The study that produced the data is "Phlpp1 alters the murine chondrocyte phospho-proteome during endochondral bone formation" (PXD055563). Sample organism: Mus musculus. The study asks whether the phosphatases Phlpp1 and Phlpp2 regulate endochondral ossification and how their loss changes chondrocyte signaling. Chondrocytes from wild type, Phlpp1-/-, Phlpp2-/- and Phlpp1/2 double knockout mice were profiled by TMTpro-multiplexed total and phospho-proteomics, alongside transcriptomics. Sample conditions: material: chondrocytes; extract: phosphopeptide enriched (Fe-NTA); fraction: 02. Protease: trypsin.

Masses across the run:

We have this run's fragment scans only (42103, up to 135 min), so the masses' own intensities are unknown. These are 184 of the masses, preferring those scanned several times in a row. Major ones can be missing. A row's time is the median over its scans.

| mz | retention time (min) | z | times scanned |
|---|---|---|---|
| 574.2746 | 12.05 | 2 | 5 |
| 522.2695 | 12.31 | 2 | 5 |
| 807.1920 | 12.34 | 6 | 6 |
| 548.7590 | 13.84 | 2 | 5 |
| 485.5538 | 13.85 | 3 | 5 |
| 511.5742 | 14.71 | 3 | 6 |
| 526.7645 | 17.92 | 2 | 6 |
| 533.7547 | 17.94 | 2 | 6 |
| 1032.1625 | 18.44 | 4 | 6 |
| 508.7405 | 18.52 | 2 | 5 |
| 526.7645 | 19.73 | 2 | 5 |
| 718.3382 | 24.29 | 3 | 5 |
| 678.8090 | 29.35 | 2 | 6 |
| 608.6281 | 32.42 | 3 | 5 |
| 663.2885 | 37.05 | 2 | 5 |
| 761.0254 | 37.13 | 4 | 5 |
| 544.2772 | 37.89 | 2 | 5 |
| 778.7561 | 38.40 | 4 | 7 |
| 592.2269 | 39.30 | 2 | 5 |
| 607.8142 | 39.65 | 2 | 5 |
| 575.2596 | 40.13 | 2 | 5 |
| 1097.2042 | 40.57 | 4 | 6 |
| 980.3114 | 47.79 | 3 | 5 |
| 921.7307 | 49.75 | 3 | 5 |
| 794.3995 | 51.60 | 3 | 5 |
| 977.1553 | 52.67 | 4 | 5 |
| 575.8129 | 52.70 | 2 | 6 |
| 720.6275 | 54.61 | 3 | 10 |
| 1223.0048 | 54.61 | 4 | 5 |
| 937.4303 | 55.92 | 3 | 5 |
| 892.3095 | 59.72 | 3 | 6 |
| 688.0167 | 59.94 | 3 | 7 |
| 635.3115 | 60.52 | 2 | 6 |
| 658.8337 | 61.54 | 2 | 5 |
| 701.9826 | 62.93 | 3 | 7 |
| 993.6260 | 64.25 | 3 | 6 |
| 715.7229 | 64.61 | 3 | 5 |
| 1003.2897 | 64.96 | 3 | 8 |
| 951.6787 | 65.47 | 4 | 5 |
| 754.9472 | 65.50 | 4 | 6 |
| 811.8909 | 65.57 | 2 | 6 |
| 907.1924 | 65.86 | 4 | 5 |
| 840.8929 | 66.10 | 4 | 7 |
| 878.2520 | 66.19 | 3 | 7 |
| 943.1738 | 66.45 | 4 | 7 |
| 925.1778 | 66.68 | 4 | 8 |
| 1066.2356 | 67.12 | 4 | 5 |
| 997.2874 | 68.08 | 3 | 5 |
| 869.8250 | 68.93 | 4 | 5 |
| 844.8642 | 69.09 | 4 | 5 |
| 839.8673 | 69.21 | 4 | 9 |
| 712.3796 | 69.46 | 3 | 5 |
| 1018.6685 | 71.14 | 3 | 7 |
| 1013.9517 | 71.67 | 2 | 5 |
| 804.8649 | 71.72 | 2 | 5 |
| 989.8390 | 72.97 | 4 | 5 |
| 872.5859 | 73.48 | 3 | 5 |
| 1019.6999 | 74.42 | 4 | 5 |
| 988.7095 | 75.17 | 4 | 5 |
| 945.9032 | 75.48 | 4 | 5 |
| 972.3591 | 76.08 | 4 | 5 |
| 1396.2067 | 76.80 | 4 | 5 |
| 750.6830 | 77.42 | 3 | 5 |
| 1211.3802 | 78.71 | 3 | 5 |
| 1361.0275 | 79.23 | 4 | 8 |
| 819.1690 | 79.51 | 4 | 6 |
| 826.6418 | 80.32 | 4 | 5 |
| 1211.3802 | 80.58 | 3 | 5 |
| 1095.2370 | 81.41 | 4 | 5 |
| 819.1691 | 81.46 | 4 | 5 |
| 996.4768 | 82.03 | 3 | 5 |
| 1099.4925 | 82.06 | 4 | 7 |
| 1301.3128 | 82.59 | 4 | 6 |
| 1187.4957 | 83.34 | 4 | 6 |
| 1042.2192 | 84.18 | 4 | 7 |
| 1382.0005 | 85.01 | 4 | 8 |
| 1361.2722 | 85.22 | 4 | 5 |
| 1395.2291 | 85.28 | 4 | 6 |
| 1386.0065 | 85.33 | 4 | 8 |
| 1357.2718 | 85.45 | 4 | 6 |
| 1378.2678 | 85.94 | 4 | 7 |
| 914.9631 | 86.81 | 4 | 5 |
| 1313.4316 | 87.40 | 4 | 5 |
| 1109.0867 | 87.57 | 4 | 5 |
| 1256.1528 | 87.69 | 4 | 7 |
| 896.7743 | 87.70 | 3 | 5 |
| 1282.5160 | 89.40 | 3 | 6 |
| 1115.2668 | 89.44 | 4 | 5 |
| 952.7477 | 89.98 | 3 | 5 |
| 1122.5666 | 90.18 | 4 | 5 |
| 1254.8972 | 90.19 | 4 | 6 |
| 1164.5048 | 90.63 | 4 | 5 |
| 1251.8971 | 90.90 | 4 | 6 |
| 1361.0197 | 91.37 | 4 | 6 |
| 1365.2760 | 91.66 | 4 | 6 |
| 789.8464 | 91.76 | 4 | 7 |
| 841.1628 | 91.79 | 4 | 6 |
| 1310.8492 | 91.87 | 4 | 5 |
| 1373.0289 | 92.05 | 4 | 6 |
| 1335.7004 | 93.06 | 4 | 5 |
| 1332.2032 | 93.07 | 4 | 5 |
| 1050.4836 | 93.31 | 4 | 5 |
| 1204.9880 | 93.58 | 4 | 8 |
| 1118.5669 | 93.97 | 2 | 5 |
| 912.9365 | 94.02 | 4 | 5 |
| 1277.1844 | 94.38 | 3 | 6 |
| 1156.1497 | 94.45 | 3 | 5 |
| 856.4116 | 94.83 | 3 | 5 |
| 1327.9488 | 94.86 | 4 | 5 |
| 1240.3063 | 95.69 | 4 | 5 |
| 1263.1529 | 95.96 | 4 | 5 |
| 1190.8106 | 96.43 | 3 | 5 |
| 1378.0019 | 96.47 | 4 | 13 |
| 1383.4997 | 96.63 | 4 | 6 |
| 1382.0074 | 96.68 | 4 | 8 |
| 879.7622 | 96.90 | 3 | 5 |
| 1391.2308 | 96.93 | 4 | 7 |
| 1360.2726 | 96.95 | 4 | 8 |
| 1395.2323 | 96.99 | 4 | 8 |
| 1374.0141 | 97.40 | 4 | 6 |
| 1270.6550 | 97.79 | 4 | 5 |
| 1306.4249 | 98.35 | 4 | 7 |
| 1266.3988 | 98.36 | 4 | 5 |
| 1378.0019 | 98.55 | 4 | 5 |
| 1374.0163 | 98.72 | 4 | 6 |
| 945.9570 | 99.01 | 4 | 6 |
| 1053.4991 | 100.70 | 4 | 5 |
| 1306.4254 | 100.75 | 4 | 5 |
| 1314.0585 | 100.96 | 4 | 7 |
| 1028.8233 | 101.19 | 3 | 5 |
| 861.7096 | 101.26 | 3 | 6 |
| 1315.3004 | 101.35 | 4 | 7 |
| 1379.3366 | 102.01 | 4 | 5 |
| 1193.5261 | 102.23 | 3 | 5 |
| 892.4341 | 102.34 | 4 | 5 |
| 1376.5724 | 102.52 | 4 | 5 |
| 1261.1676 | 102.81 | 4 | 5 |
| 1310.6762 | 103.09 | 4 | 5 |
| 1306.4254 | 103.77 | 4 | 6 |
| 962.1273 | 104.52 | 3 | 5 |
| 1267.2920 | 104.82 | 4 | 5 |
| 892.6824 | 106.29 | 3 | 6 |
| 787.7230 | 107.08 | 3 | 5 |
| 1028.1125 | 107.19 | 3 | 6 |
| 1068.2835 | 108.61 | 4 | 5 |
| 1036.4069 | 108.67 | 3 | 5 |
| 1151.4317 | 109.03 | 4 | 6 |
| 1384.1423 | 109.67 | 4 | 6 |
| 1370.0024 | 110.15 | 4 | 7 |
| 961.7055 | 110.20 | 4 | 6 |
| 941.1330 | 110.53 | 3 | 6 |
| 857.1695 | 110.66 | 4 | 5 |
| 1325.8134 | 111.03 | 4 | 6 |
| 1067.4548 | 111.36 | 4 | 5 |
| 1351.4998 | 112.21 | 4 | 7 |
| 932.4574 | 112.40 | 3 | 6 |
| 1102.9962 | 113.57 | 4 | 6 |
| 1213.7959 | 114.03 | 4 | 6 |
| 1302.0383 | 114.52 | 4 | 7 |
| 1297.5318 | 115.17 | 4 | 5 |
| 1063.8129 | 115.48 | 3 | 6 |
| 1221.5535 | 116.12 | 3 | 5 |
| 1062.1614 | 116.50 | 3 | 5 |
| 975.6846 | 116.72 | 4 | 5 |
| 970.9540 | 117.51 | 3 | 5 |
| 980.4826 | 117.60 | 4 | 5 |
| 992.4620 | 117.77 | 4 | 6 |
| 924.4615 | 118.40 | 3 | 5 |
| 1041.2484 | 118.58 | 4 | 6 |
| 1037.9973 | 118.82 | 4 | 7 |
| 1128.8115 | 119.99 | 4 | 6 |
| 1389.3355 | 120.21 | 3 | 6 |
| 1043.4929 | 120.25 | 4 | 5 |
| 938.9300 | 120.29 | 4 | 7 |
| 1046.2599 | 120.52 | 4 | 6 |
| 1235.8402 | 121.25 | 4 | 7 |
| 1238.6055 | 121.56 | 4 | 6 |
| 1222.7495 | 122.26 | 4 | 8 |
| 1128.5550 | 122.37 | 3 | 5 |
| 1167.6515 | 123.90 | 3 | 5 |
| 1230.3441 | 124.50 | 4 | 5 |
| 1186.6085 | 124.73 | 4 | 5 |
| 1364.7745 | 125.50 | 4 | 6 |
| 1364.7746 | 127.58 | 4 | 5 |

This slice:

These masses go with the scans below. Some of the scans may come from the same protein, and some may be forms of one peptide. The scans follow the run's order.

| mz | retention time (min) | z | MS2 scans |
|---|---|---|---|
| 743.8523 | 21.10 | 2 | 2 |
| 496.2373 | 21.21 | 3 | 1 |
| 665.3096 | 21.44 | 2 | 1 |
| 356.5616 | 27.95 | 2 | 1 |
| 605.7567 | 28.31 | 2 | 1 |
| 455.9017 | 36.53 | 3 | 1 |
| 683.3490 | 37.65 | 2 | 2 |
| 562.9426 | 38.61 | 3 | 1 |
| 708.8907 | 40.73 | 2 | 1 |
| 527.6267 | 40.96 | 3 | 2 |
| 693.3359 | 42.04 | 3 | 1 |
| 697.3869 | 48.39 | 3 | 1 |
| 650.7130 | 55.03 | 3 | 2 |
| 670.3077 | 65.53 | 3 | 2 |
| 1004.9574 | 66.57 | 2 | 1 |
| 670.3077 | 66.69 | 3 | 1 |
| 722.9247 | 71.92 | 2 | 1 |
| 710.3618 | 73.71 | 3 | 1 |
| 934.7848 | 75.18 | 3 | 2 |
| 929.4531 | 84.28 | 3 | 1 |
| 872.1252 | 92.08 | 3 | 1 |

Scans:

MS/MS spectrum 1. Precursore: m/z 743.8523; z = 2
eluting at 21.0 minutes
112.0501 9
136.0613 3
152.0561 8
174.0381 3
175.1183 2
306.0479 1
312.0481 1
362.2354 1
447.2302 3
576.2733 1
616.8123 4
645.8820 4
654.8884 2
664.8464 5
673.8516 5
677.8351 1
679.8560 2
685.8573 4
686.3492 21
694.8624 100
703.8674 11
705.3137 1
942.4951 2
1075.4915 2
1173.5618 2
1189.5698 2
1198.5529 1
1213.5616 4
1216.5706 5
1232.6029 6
Top hit: (tmtpro)-GPS(ph)REEAGSGR - 99%
Protein: OTU domain-containing protein 3 (Otud3, B1AZ99)
Ion assignments: 694.8624 [p-H3PO4 2+] | 447.2302 [y5] | 175.1183 [y1] | 942.4951 [b6-H3PO4] | 362.2354 [b1] | 576.2733 [y6] | 705.3137 [y7]

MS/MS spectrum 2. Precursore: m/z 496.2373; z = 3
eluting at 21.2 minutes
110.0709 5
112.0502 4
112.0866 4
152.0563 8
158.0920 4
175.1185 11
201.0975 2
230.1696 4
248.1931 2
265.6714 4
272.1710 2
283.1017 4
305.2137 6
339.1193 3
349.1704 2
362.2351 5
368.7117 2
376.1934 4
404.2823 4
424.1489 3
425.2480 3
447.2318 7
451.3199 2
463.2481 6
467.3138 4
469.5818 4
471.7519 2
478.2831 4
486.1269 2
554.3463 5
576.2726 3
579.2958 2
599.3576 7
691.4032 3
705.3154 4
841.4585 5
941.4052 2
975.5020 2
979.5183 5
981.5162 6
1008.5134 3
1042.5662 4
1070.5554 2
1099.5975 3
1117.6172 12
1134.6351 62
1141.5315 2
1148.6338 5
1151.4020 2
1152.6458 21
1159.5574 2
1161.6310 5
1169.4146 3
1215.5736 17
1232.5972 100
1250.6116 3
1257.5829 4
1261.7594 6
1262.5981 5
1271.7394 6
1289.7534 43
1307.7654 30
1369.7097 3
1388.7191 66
The same neutral mass as scan 1, at another charge and at about the same time. Recurring here: scan 1's b1, y1, y5, y6 and y7.
Top hit: (tmtpro)-GPS(ph)REEAGSGR - 90%
Protein: OTU domain-containing protein 3 (Otud3, B1AZ99)
Ion assignments: 175.1185 [y1] | 447.2318 [y5] | 305.2137 [tag ion] | 362.2351 [b1] | 376.1934 [y4] | 705.3154 [y7] | 158.0920 [y1-NH3] | 112.0866 [imm. R-NH3] | 576.2726 [y6] | 1070.5554 [b8-H3PO4] | 471.7519 [b6-H3PO4 2+] | 579.2958 [b9-H3PO4 2+]

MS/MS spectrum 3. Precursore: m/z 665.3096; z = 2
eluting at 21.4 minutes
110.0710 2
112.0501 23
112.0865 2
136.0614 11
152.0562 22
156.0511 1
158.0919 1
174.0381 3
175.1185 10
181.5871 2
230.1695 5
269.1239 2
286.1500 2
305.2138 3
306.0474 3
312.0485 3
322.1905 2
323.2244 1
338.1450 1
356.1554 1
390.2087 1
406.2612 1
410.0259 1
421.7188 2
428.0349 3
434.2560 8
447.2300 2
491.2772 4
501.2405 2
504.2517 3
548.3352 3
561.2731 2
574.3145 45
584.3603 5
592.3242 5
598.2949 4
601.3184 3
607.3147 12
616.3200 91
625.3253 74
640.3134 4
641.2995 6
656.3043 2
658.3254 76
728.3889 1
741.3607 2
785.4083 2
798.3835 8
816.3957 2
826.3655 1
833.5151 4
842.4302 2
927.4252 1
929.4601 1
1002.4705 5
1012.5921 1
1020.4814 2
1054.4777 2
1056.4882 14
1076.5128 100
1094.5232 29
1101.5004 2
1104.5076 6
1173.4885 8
Top hit: (tmtpro)-EGT(ph)PGGGSQR - 99%
Protein: Box C/D snoRNA protein 1 (Znhit6, Q3UFB2)
Ion assignments: 616.3200 [p-H3PO4 2+] | 658.3254 [y7] | 574.3145 [b3-H3PO4] | 175.1185 [y1] | 798.3835 [y9-H3PO4] | 434.2560 [b1] | 641.2995 [y7-NH3] | 640.3134 [y7-H2O] | 491.2772 [b2] | 305.2138 [tag ion] | 504.2517 [y5] | 656.3043 [p-H2O 2+] | 269.1239 [PGGG internal] | 842.4302 [b7-H3PO4] | 785.4083 [b6-H3PO4] | 561.2731 [y6] | 741.3607 [y8-H3PO4] | 286.1500 [y2-NH3] | 112.0865 [imm. R-NH3] | 447.2300 [y4] | 390.2087 [y3] | 406.2612 [a1] | 728.3889 [b5-H3PO4] | 826.3655 [b5] | 158.0919 [y1-NH3] | 356.1554 [PGGGS internal] | 929.4601 [b8-H3PO4]

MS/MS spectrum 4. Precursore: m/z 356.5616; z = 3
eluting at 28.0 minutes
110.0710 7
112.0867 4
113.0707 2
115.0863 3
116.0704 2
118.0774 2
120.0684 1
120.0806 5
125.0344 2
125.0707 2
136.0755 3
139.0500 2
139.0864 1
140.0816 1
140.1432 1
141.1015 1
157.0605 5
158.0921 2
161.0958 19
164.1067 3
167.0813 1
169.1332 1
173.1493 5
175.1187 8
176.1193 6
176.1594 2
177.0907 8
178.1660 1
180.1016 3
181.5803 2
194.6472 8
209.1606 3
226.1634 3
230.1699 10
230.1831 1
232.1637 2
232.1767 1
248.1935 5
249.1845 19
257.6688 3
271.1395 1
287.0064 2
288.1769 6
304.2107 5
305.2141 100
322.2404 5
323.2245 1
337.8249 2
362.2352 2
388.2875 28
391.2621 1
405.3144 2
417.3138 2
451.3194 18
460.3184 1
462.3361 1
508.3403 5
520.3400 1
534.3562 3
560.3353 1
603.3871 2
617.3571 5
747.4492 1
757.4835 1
Top hit: no confident match

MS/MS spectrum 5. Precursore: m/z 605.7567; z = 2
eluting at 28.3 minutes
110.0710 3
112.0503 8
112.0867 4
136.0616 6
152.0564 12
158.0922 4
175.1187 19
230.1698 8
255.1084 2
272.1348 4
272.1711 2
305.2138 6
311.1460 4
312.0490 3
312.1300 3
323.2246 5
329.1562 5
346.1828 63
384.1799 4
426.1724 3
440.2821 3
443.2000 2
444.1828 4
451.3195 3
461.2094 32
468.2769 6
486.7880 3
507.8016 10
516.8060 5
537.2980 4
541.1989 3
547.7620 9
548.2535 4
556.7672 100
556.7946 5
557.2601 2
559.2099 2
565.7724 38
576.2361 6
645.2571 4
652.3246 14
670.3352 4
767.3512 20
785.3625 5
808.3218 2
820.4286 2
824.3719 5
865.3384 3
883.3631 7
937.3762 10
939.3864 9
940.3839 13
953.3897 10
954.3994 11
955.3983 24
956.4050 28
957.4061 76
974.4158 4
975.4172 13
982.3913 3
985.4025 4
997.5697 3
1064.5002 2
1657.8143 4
Top hit: (tmtpro)-YS(ph)DDGNR - 99%
Protein: RAB11-binding protein RELCH (Relch, Q148V7)
Ion assignments: 556.7672 [p-H3PO4 2+] | 346.1828 [y3] | 461.2094 [y4] | 767.3512 [b4-H3PO4] | 175.1187 [y1] | 652.3246 [b3-H3PO4] | 305.2138 [tag ion] | 468.2769 [b1] | 576.2361 [y5] | 329.1562 [y3-NH3] | 824.3719 [b5-H3PO4] | 645.2571 [y6-H3PO4] | 158.0922 [y1-NH3] | 444.1828 [y4-NH3] | 272.1348 [y2-NH3] | 537.2980 [b2-H3PO4] | 112.0867 [imm. R-NH3] | 440.2821 [a1] | 443.2000 [y4-H2O] | 559.2099 [y5-NH3]

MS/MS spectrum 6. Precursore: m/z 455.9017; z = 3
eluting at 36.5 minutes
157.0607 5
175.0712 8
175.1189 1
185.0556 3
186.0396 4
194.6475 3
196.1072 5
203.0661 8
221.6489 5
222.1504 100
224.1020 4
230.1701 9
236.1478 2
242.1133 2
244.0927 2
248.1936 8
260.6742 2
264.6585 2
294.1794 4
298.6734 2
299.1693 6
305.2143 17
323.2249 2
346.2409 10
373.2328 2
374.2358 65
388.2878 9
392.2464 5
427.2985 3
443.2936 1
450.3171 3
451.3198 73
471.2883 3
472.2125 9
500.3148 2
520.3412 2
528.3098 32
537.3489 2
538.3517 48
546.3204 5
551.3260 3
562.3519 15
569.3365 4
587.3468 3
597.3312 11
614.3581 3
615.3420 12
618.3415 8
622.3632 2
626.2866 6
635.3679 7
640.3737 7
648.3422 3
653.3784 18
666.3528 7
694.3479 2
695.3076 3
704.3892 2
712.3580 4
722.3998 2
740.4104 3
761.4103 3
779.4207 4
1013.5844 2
Top hit: (tmtpro)-S(ph)PGSDSK(tmtpro) - 75%
Ion assignments: 451.3198 [y1] | 538.3517 [y2] | 528.3098 [b3-H3PO4] | 653.3784 [y3] | 305.2143 [tag ion] | 615.3420 [b4-H3PO4] | 472.2125 [b1] | 635.3679 [y3-H2O] | 626.2866 [b3] | 779.4207 [y5-H2O] | 224.1020 [PGS-H2O internal] | 740.4104 [y4] | 695.3076 [b4-H2O] | 471.2883 [b2-H3PO4] | 520.3412 [y2-H2O] | 722.3998 [y4-H2O] | 260.6742 [y2-H2O 2+] | 242.1133 [PGS internal]

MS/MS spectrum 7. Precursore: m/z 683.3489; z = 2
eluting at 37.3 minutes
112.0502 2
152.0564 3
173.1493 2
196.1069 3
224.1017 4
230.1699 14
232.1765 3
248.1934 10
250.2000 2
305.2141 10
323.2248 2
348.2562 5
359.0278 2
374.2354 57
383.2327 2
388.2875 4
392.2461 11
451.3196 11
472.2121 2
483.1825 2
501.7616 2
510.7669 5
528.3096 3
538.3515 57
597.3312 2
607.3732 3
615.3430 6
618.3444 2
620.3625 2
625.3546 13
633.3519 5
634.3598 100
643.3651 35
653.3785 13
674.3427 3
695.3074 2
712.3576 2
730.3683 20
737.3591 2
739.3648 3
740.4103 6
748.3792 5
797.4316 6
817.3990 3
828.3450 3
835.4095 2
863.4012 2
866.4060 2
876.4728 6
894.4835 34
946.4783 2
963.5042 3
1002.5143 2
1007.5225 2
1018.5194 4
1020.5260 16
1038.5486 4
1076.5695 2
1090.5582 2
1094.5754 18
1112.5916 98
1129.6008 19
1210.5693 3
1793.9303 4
Top hit: (tmtpro)-S(ph)PGSDSK(tmtpro) - 70% / (tmtpro)-S(ph)PGDSSK(tmtpro) - 5%
Ion assignments for the leading candidate: 634.3598 [p-H3PO4 2+] | 538.3515 [y2] | 894.4835 [y6] | 730.3683 [b5-H3PO4] | 653.3785 [y3] | 451.3196 [y1] | 305.2141 [tag ion] | 797.4316 [y5] | 740.4103 [y4] | 615.3430 [b4-H3PO4] | 876.4728 [y6-H2O] | 817.3990 [b6-H3PO4] | 828.3450 [b5] | 528.3096 [b3-H3PO4] | 674.3427 [p-H2O 2+] | 695.3074 [b4-H2O] | 472.2121 [b1]

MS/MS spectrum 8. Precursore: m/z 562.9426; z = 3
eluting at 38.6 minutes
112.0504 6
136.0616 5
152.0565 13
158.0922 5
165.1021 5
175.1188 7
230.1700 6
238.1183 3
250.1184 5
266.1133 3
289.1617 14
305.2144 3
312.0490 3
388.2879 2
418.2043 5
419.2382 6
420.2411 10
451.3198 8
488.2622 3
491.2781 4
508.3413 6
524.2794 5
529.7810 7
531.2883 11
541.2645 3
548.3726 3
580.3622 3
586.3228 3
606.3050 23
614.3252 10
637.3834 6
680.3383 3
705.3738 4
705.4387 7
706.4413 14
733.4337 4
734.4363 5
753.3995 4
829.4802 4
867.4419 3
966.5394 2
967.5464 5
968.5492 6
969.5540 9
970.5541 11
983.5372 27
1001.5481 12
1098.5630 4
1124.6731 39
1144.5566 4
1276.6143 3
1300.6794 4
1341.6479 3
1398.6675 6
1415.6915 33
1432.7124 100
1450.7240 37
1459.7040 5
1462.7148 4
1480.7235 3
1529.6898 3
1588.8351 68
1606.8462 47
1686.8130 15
Top hit: (tmtpro)-GEDVNRT(ph)LEGGR - 99%
Protein: Myotrophin (Mtpn, P62774)
Ion assignments: 983.5372 [y9-H3PO4] | 606.3050 [b3] | 1686.8130 [p] | 289.1617 [y3] | 531.2883 [y5] | 614.3252 [y6-H3PO4] | 175.1188 [y1] | 529.7810 [b7-H3PO4 2+] | 1398.6675 [b9] | 418.2043 [y4] | 158.0922 [y1-NH3] | 1300.6794 [b9-H3PO4] | 491.2781 [b2] | 705.3738 [b4] | 1098.5630 [y10-H3PO4] | 305.2144 [tag ion] | 488.2622 [b6 2+] | 541.2645 [y9 2+] | 586.3228 [b8-H3PO4 2+]

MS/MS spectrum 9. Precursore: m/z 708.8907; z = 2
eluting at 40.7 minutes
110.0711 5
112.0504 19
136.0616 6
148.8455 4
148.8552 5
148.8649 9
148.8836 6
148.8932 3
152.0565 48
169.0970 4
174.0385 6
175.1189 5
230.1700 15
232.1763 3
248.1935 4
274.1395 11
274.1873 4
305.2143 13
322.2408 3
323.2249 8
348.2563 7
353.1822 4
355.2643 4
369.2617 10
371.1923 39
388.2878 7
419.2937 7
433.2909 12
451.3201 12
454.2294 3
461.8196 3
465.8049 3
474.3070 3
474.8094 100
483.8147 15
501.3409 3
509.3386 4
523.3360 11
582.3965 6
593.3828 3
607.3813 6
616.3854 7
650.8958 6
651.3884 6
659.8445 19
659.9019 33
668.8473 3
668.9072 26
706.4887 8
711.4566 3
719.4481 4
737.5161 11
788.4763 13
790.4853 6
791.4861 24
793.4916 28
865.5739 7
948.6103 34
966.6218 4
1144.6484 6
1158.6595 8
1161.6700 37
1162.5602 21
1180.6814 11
Top hit: (tmtpro)-K(tmtpro)QT(ph)PPAS - 99%
Protein: Src substrate cortactin (Cttn, Q60598)
Ion assignments: 371.1923 [y4] | 948.6103 [b3-H3PO4] | 659.9019 [p-H3PO4 2+] | 305.2143 [tag ion] | 274.1395 [y3] | 737.5161 [b1] | 523.3360 [b4-H3PO4 2+] | 865.5739 [b2] | 607.3813 [b6-H3PO4 2+] | 353.1822 [y4-H2O] | 454.2294 [y5-H3PO4]

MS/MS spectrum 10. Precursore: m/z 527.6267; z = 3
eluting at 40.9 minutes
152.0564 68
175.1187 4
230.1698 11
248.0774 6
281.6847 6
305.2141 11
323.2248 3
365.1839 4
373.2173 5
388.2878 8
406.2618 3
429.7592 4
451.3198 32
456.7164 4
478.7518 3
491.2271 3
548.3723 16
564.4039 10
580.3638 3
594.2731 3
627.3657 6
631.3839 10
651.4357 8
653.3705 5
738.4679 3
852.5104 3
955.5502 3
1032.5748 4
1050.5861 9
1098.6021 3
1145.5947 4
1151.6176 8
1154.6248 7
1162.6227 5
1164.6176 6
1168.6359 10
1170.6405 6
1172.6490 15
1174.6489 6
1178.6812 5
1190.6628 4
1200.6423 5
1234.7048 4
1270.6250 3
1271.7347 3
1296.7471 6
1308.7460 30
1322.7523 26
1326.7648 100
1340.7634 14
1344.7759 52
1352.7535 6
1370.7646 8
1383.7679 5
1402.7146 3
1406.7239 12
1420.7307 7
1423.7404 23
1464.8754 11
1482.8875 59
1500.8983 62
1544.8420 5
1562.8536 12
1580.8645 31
Top hit: (tmtpro)-TRS(ph)NSSLK(tmtpro) - 90%
Protein: Protein furry homolog (Fry, E9Q8I9)
Ion assignments: 451.3198 [y1] | 1580.8645 [p] | 305.2141 [tag ion] | 564.4039 [y2] | 631.3839 [b3-H3PO4] | 651.4357 [y3] | 281.6847 [b2 2+] | 373.2173 [b4-H3PO4 2+] | 456.7164 [b5-H2O 2+] | 1032.5748 [b7-H3PO4] | 365.1839 [b3 2+] | 738.4679 [y4] | 852.5104 [y5] | 406.2618 [b1]

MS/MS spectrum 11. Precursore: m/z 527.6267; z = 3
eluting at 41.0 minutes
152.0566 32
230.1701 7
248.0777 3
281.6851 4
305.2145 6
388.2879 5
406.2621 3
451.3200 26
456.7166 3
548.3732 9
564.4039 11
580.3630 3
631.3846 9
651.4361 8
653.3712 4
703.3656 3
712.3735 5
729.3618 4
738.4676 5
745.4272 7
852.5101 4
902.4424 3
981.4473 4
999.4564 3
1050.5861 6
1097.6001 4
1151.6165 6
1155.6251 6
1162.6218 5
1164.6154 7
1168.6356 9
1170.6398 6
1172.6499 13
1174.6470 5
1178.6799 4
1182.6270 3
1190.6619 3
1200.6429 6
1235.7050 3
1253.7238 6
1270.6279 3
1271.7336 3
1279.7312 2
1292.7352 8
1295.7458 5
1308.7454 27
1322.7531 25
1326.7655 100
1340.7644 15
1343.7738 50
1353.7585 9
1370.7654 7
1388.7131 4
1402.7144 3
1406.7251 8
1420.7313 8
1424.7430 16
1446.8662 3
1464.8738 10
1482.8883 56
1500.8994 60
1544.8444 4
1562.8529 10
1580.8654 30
Same precursor as scan 10 and at about the same time. Recurring here: scan 10's b1, b2 2+, y1, y2, y3, y4 and y5.
Top hit: (tmtpro)-TRS(ph)NSSLK(tmtpro) - 90%
Protein: Protein furry homolog (Fry, E9Q8I9)
Ion assignments: 1580.8654 [p] | 451.3200 [y1] | 564.4039 [y2] | 631.3846 [b3-H3PO4] | 651.4361 [y3] | 745.4272 [b4-H3PO4] | 305.2145 [tag ion] | 738.4676 [y4] | 729.3618 [b3] | 852.5101 [y5] | 281.6851 [b2 2+] | 456.7166 [b5-H2O 2+] | 999.4564 [b6-H2O] | 406.2621 [b1]

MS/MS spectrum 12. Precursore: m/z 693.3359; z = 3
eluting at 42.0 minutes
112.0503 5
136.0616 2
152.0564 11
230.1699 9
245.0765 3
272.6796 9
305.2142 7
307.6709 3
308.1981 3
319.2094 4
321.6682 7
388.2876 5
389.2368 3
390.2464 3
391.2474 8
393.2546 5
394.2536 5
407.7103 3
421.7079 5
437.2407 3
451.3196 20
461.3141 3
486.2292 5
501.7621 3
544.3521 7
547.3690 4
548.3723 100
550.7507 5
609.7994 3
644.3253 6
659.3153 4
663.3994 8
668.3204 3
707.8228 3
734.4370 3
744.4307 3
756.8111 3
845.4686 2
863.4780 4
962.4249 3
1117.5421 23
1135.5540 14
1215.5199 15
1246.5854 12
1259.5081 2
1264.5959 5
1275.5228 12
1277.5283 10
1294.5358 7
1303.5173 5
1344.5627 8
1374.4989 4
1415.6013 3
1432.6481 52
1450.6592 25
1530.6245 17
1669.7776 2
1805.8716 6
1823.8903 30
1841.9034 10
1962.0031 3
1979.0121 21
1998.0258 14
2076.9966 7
Top hit: (tmtpro)-RT(ph)AEEEDEADPK(tmtpro) - 99%
Protein: Parathymosin (Ptms, Q9D0J8)
Ion assignments: 548.3723 [y2] | 1432.6481 [b10-H3PO4] | 1117.5421 [b7-H3PO4] | 451.3196 [y1] | 1530.6245 [b10] | 1215.5199 [b7] | 1246.5854 [b8-H3PO4] | 272.6796 [b2-H3PO4 2+] | 663.3994 [y3] | 1344.5627 [b8] | 305.2142 [tag ion] | 321.6682 [b2 2+] | 544.3521 [b2-H3PO4] | 421.7079 [b4 2+] | 550.7507 [b6 2+] | 486.2292 [b5 2+] | 863.4780 [y5] | 659.3153 [b9-H3PO4 2+] | 501.7621 [b6-H3PO4 2+] | 744.4307 [b4-H3PO4] | 308.1981 [b3-H3PO4 2+] | 734.4370 [y4] | 437.2407 [b5-H3PO4 2+] | 609.7994 [y8-H2O 2+] | 245.0765 [ED internal] | 756.8111 [b10-H2O 2+] | 461.3141 [b1] | 1415.6013 [b9] | 845.4686 [y5-H2O]

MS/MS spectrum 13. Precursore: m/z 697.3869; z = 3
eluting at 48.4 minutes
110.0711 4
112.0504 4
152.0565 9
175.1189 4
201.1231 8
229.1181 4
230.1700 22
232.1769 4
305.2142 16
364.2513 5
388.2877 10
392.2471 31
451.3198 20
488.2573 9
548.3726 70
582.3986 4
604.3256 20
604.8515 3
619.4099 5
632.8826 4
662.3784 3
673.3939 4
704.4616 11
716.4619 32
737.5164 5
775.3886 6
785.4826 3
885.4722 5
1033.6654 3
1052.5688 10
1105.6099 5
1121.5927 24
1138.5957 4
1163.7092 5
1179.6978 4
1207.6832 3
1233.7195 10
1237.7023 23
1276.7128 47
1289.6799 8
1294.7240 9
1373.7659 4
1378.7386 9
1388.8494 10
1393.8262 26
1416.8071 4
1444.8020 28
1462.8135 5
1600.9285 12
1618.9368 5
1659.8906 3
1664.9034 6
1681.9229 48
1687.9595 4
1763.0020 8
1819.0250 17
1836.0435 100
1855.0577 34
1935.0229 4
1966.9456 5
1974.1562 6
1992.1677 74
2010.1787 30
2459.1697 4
Top hit: (tmtpro)-SPDGNK(tmtpro)S(ph)PAPK(tmtpro) - 99%
Protein: Caldesmon 1 (Cald1, E9QA15)
Ion assignments: 548.3726 [y2] | 1276.7128 [b7-H3PO4] | 716.4619 [y4] | 392.2471 [b1] | 1444.8020 [b9-H3PO4] | 604.3256 [b3] | 451.3198 [y1] | 305.2142 [tag ion] | 1600.9285 [y10-H3PO4] | 1388.8494 [y8-H3PO4] | 775.3886 [b5] | 364.2513 [a1] | 619.4099 [y3] | 1373.7659 [b8-H3PO4] | 1179.6978 [a6] | 785.4826 [y5-H3PO4] | 1207.6832 [b6]

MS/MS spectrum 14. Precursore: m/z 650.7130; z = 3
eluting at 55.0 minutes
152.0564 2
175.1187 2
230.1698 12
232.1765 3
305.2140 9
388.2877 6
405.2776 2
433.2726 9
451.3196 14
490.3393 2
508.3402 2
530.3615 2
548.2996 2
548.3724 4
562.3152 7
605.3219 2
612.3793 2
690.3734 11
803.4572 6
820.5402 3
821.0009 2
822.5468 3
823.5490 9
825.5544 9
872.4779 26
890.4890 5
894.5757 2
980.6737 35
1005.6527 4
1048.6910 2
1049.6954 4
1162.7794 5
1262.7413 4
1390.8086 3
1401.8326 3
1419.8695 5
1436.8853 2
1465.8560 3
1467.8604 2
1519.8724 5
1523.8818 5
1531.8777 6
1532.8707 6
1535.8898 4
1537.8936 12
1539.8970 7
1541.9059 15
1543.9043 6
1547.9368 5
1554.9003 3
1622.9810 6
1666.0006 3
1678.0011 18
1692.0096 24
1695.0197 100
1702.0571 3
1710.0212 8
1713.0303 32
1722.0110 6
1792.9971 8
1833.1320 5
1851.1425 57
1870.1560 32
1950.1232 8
Top hit: (tmtpro)-QEQLS(ph)PK(tmtpro)K(tmtpro) - 99%
Protein: Nuclear receptor coactivator 3 (Ncoa3, O09000)
Ion assignments: 980.6737 [y3] | 872.4779 [b5-H3PO4] | 451.3196 [y1] | 690.3734 [b3] | 305.2140 [tag ion] | 433.2726 [b1] | 1950.1232 [p] | 562.3152 [b2] | 803.4572 [b4] | 1419.8695 [y7-H3PO4] | 1162.7794 [y5-H3PO4] | 1049.6954 [y4-H3PO4] | 1401.8326 [b7-H3PO4] | 405.2776 [a1]

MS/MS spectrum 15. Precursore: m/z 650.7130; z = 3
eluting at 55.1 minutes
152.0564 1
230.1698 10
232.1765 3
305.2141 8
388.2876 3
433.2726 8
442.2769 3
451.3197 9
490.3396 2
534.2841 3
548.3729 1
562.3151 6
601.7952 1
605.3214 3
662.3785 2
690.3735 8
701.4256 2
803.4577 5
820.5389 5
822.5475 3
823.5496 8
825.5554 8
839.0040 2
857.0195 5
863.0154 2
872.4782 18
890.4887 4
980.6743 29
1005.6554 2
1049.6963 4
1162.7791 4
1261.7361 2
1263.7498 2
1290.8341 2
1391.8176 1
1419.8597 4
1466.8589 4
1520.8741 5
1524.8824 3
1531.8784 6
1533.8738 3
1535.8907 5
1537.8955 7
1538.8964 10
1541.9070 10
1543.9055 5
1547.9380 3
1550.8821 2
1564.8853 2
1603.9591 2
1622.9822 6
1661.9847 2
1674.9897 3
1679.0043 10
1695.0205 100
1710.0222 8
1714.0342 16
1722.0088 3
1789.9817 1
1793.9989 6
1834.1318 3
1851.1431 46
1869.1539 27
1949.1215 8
The same precursor as scan 14 and at about the same time. Shared peaks include that scan's b1, b2, b3, b4, y1 and y3.
Top hit: (tmtpro)-QEQLS(ph)PK(tmtpro)K(tmtpro) - 99%
Protein: Nuclear receptor coactivator 3 (Ncoa3, O09000)
Ion assignments: 980.6743 [y3] | 872.4782 [b5-H3PO4] | 451.3197 [y1] | 305.2141 [tag ion] | 690.3735 [b3] | 433.2726 [b1] | 562.3151 [b2] | 803.4577 [b4] | 1049.6963 [y4-H3PO4] | 1162.7791 [y5-H3PO4] | 1290.8341 [y6-H3PO4] | 701.4256 [b7-H3PO4 2+] | 662.3785 [a3]

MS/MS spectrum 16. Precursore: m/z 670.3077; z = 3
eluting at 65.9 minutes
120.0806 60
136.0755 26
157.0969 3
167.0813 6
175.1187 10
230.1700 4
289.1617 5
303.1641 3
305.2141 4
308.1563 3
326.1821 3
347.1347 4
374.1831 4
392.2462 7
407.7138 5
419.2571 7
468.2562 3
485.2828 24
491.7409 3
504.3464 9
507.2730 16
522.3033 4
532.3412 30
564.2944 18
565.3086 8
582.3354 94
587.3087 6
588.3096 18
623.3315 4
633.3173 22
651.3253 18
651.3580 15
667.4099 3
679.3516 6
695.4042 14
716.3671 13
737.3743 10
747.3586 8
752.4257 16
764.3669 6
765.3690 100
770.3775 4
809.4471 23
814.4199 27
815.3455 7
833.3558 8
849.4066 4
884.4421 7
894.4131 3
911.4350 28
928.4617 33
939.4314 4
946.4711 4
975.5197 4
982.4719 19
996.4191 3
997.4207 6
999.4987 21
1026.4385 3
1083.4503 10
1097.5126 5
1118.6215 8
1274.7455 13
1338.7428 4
Top hit: (tmtpro)-SDGSNFANYS(ph)PPVNR - 99%
Protein: AMSH-like protease (Stambpl1, Q76N33)
Ion assignments: 765.3690 [b5] | 582.3354 [y5] | 120.0806 [imm. F] | 928.4617 [y8-H3PO4] | 814.4199 [y7-H3PO4] | 136.0755 [imm. Y] | 485.2828 [y4] | 633.3173 [b4-H2O] | 999.4987 [y9-H3PO4] | 651.3253 [b4] | 564.2944 [b3] | 507.2730 [b2] | 651.3580 [y6-H3PO4] | 737.3743 [a5] | 175.1187 [y1] | 747.3586 [b5-H2O] | 565.3086 [y5-NH3] | 392.2462 [b1] | 289.1617 [y2] | 407.7138 [y7-H3PO4 2+] | 1097.5126 [b8] | 623.3315 [a4] | 305.2141 [tag ion] | 468.2562 [y4-NH3] | 1026.4385 [y8] | 326.1821 [y6-H3PO4 2+]

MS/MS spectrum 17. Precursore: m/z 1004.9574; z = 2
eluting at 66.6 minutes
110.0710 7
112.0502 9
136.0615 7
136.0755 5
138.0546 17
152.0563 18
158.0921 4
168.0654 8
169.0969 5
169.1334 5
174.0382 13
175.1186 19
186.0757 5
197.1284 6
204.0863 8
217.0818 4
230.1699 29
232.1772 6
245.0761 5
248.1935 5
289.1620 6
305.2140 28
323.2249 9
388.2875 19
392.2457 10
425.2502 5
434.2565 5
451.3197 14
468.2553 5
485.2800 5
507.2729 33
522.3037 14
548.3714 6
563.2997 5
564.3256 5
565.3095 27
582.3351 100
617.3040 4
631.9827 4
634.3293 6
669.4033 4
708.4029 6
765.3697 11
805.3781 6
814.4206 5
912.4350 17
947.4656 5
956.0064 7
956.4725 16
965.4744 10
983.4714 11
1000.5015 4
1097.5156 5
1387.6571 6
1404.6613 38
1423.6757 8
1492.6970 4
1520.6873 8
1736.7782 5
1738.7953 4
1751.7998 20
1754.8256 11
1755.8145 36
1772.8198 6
Same neutral mass as scan 16, in a different charge state. The peaks in common include scan 16's b1, b2, b5, b8, y1, y2, y4 and y5.
Top hit: (tmtpro)-SDGSNFANYS(ph)PPVNR - 99%
Protein: AMSH-like protease (Stambpl1, Q76N33)
Ion assignments: 582.3351 [y5] | 1404.6613 [y13-H3PO4] | 507.2729 [b2] | 305.2140 [tag ion] | 565.3095 [y5-NH3] | 175.1186 [y1] | 912.4350 [b6] | 983.4714 [b7] | 765.3697 [b5] | 392.2457 [b1] | 289.1620 [y2] | 197.1284 [PV internal] | 814.4206 [y7-H3PO4] | 485.2800 [y4] | 1097.5156 [b8] | 468.2553 [y4-NH3] | 169.1334 [PV-CO internal] | 136.0755 [imm. Y] | 158.0921 [y1-NH3]

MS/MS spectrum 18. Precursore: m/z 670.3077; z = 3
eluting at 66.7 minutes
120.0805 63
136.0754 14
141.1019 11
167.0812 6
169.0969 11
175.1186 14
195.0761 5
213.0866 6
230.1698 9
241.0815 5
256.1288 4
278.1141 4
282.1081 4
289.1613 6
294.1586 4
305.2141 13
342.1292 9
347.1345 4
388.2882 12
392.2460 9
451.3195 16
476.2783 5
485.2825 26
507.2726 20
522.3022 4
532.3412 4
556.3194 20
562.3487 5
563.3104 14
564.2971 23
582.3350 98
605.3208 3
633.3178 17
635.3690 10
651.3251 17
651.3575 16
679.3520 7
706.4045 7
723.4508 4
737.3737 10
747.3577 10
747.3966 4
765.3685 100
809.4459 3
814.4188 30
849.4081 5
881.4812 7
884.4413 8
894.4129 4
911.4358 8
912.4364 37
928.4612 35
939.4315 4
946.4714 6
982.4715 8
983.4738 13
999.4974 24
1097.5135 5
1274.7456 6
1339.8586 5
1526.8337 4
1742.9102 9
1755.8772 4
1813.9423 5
The same precursor as scan 16. The peaks in common include that scan's b3, b4, b5, b8, y1, y2, y4 and y5.
Top hit: (tmtpro)-SDGSNFANYS(ph)PPVNR - 99%
Protein: AMSH-like protease (Stambpl1, Q76N33)
Ion assignments: 765.3685 [b5] | 582.3350 [y5] | 120.0805 [imm. F] | 912.4364 [b6] | 928.4612 [y8-H3PO4] | 814.4188 [y7-H3PO4] | 485.2825 [y4] | 999.4974 [y9-H3PO4] | 564.2971 [b3] | 507.2726 [b2] | 633.3178 [b4-H2O] | 651.3251 [b4] | 651.3575 [y6-H3PO4] | 136.0754 [imm. Y] | 175.1186 [y1] | 305.2141 [tag ion] | 983.4738 [b7] | 747.3577 [b5-H2O] | 737.3737 [a5] | 392.2460 [b1] | 884.4413 [a6] | 289.1613 [y2] | 1097.5135 [b8] | 278.1141 [NY internal]

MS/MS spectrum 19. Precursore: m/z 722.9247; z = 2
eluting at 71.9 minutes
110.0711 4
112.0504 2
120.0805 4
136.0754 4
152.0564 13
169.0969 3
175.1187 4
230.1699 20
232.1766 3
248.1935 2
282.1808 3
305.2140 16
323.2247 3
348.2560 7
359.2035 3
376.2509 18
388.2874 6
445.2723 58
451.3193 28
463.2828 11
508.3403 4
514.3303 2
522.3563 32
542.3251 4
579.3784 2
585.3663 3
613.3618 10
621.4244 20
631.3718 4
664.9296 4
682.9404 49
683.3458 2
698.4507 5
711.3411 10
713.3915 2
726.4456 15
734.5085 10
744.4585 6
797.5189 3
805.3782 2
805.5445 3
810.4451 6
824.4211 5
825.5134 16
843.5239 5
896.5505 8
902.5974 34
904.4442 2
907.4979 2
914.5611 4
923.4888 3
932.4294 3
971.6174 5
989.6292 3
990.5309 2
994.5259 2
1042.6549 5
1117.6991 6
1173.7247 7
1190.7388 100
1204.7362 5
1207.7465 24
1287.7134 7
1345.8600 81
Top hit: (tmtpro)-AS(ph)PALVAK(tmtpro) - 99%
Protein: Signal transducing adapter molecule 1 (Stam, P70297)
Ion assignments: 445.2723 [b2-H3PO4] | 902.5974 [y6] | 522.3563 [y2] | 451.3193 [y1] | 621.4244 [y3] | 376.2509 [b1] | 825.5134 [b6-H3PO4] | 305.2140 [tag ion] | 726.4456 [b5-H3PO4] | 711.3411 [b4] | 613.3618 [b4-H3PO4] | 734.5085 [y4] | 896.5505 [b7-H3PO4] | 348.2560 [a1] | 971.6174 [y7-H3PO4] | 824.4211 [b5] | 542.3251 [b3-H3PO4] | 805.5445 [y5] | 923.4888 [b6] | 282.1808 [PAL internal] | 683.3458 [a4] | 994.5259 [b7]

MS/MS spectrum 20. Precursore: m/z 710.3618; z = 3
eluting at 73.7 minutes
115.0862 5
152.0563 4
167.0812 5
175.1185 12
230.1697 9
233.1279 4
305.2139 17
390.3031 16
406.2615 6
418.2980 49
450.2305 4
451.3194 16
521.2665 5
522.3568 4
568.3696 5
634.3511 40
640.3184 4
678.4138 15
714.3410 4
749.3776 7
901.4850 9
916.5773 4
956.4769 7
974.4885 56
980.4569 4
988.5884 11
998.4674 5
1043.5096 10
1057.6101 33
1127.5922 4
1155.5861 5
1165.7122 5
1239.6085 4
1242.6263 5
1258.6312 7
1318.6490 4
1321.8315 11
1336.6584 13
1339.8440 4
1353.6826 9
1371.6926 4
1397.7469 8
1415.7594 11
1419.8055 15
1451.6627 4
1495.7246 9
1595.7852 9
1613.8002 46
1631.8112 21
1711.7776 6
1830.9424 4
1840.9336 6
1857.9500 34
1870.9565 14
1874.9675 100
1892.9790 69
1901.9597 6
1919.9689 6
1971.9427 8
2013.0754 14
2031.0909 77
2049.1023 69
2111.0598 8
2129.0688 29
Top hit: (tmtpro)-IPYPGRS(ph)PQDLASTSR - 99%
Protein: Chromobox protein homolog 8 (Cbx8, Q9QXV1)
Ion assignments: 974.4885 [y9] | 418.2980 [b1] | 1613.8002 [y15-H3PO4] | 634.3511 [y6] | 1057.6101 [b7-H3PO4] | 2129.0688 [p] | 305.2139 [tag ion] | 390.3031 [a1] | 678.4138 [b3] | 175.1185 [y1] | 988.5884 [b6] | 1043.5096 [y10-H3PO4] | 1353.6826 [y13-H3PO4] | 1495.7246 [b10] | 1397.7469 [b10-H3PO4] | 956.4769 [y9-H2O] | 749.3776 [y7] | 1711.7776 [y15] | 521.2665 [y5] | 1155.5861 [b7] | 1127.5922 [a7] | 450.2305 [y4] | 1451.6627 [y13]

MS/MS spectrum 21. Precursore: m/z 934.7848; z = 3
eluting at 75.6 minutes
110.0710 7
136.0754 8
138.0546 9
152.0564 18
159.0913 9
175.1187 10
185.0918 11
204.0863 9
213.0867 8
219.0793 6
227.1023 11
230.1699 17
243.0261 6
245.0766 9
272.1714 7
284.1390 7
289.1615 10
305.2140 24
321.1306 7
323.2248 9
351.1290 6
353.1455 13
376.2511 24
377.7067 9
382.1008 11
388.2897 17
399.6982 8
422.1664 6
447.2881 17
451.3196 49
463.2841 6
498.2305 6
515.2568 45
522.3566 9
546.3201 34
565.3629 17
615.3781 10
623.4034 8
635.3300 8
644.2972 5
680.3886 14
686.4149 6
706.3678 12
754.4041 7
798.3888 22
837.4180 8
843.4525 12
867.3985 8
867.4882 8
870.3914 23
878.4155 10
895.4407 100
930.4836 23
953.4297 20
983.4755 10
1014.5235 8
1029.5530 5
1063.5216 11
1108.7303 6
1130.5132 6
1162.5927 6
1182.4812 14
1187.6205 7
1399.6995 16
Top hit: (tmtpro)-AST(ph)PEIM(ox)ATTPDGTVSYDNK(tmtpro) - 95%
Protein: Protein furry homolog (Fry, E9Q8I9)
Ion assignments: 451.3196 [y1] | 546.3201 [b3-H3PO4] | 376.2511 [b1] | 305.2140 [tag ion] | 870.3914 [b5] | 930.4836 [y5] | 565.3629 [y2] | 1399.6995 [y10] | 680.3886 [y3] | 843.4525 [y4] | 983.4755 [b6] | 136.0754 [imm. Y] | 1187.6205 [y8] | 1130.5132 [b7] | 463.2841 [b2] | 1029.5530 [y6] | 644.2972 [b3]

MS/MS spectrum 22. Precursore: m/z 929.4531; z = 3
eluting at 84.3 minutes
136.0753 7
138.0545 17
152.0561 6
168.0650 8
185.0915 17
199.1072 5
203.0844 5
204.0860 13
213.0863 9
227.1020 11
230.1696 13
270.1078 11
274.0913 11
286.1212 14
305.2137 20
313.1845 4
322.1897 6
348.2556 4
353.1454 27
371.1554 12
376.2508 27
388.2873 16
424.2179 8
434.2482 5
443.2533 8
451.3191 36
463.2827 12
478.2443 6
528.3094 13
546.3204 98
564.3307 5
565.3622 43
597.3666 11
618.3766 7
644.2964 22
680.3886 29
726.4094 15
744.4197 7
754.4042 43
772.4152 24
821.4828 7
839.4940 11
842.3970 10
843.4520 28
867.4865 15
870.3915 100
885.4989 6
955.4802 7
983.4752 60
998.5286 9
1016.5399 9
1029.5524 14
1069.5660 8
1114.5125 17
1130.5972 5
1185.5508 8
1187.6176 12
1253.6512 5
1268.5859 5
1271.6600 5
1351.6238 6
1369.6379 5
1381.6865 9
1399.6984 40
Compared with scan 21, the neutral mass is about 16.00 Da lighter. Shared peaks include scan 21's b6, y1, y2, y3, y4, y6, y8 and y10. Moved by the same mass: that scan's b7 to 1114.5125.
Top hit: (tmtpro)-AST(ph)PEIMATTPDGTVSYDNK(tmtpro) - 95%
Protein: Protein furry homolog (Fry, E9Q8I9)
Ion assignments: 870.3915 [b5] | 546.3204 [b3-H3PO4] | 983.4752 [b6] | 565.3622 [y2] | 1399.6984 [y10] | 451.3191 [y1] | 680.3886 [y3] | 843.4520 [y4] | 376.2508 [b1] | 772.4152 [b5-H3PO4] | 644.2964 [b3] | 305.2137 [tag ion] | 185.0915 [PD-CO internal] | 1114.5125 [b7] | 1029.5524 [y6] | 463.2827 [b2] | 1187.6176 [y8] | 371.1554 [TPDG internal] | 270.1078 [PDG internal] | 227.1020 [PE internal] | 842.3970 [a5] | 1016.5399 [b7-H3PO4] | 213.0863 [PD internal] | 1381.6865 [y10-H2O] | 1185.5508 [b8] | 955.4802 [a6] | 136.0753 [imm. Y] | 885.4989 [b6-H3PO4] | 199.1072 [TP internal] | 203.0844 [MA internal] | 1369.6379 [b10-H2O] | 1268.5859 [b9-H2O] | 1130.5972 [y7] | 348.2556 [a1]

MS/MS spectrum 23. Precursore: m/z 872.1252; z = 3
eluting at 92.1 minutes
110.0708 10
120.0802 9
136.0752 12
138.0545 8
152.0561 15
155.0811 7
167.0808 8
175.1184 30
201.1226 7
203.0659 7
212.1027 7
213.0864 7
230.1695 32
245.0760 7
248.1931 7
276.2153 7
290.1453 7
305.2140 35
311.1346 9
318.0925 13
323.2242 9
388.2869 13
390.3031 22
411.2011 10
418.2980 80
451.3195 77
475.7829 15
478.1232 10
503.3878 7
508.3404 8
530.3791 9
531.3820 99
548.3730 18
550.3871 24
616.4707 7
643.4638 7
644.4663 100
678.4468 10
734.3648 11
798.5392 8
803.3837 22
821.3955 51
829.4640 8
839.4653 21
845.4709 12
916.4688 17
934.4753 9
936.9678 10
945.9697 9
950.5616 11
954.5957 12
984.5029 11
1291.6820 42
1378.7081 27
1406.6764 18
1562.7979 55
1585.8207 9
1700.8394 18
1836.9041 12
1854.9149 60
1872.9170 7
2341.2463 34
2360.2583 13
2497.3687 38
Top hit: (tmtpro)-LLLPGSS(ph)PSSPEDEVK(tmtpro)DR - 75% / (tmtpro)-LLLPGS(ph)SPSSPEDEVK(tmtpro)DR - 20%
Protein: Protein furry homolog (Fry, E9Q8I9)
Ion assignments for the leading candidate: 644.4663 [b3] | 531.3820 [b2] | 418.2980 [b1] | 1562.7979 [y11] | 1291.6820 [y8] | 305.2140 [tag ion] | 175.1184 [y1] | 1378.7081 [y9] | 390.3031 [a1] | 839.4653 [p-H3PO4 3+] | 475.7829 [y5 2+] | 954.5957 [b7-H3PO4] | 950.5616 [y5] | 936.9678 [y15-H3PO4 2+] | 798.5392 [b5] | 1872.9170 [y15-H3PO4] | 245.0760 [ED internal] | 616.4707 [a3] | 155.0811 [PG internal] | 503.3878 [a2] | 290.1453 [y2]

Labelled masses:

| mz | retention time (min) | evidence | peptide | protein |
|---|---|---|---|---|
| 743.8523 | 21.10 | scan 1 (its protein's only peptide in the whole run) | (tmtpro)-GPS(ph)REEAGSGR | Otud3 (rests on one peptide) |
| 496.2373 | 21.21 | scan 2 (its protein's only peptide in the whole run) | (tmtpro)-GPS(ph)REEAGSGR | Otud3 (rests on one peptide) |
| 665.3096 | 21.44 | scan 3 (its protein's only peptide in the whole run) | (tmtpro)-EGT(ph)PGGGSQR | Znhit6 (rests on one peptide) |
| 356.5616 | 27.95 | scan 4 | unknown | - |
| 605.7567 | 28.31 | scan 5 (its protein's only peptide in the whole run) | (tmtpro)-YS(ph)DDGNR | Relch (rests on one peptide) |
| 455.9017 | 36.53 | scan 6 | (tmtpro)-S(ph)PGSDSK(tmtpro) (uncertain) | - |
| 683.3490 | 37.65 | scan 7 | (tmtpro)-S(ph)PGSDSK(tmtpro) (uncertain) | - |
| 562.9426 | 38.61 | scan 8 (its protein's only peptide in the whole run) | (tmtpro)-GEDVNRT(ph)LEGGR | Mtpn (rests on one peptide) |
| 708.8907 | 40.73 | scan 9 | (tmtpro)-K(tmtpro)QT(ph)PPAS | Cttn |
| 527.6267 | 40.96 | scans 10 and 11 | (tmtpro)-TRS(ph)NSSLK(tmtpro) | Fry |
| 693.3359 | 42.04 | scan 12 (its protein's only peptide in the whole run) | (tmtpro)-RT(ph)AEEEDEADPK(tmtpro) | Ptms (rests on one peptide) |
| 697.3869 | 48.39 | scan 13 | (tmtpro)-SPDGNK(tmtpro)S(ph)PAPK(tmtpro) | Cald1 |
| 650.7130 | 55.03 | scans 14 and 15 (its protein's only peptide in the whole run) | (tmtpro)-QEQLS(ph)PK(tmtpro)K(tmtpro) | Ncoa3 (rests on one peptide) |
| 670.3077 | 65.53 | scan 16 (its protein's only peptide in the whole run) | (tmtpro)-SDGSNFANYS(ph)PPVNR | Stambpl1 (rests on one peptide) |
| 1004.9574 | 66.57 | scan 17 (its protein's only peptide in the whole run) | (tmtpro)-SDGSNFANYS(ph)PPVNR | Stambpl1 (rests on one peptide) |
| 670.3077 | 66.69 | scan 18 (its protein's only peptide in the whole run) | (tmtpro)-SDGSNFANYS(ph)PPVNR | Stambpl1 (rests on one peptide) |
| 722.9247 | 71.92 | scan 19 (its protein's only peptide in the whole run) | (tmtpro)-AS(ph)PALVAK(tmtpro) | Stam (rests on one peptide) |
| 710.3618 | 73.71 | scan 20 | (tmtpro)-IPYPGRS(ph)PQDLASTSR | Cbx8 |
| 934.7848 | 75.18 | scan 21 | (tmtpro)-AST(ph)PEIM(ox)ATTPDGTVSYDNK(tmtpro) | Fry |
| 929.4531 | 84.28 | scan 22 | (tmtpro)-AST(ph)PEIMATTPDGTVSYDNK(tmtpro) | Fry |
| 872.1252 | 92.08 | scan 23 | (tmtpro)-LLLPGSS(ph)PSSPEDEVK(tmtpro)DR (site uncertain) | Fry |

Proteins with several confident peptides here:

- Scans 10, 11, 21, 22 and 23: 3 peptides of Protein furry homolog (Fry, E9Q8I9). These scans cover residues 938-957, 1374-1391 and 2026-2033 of its 3020 residues.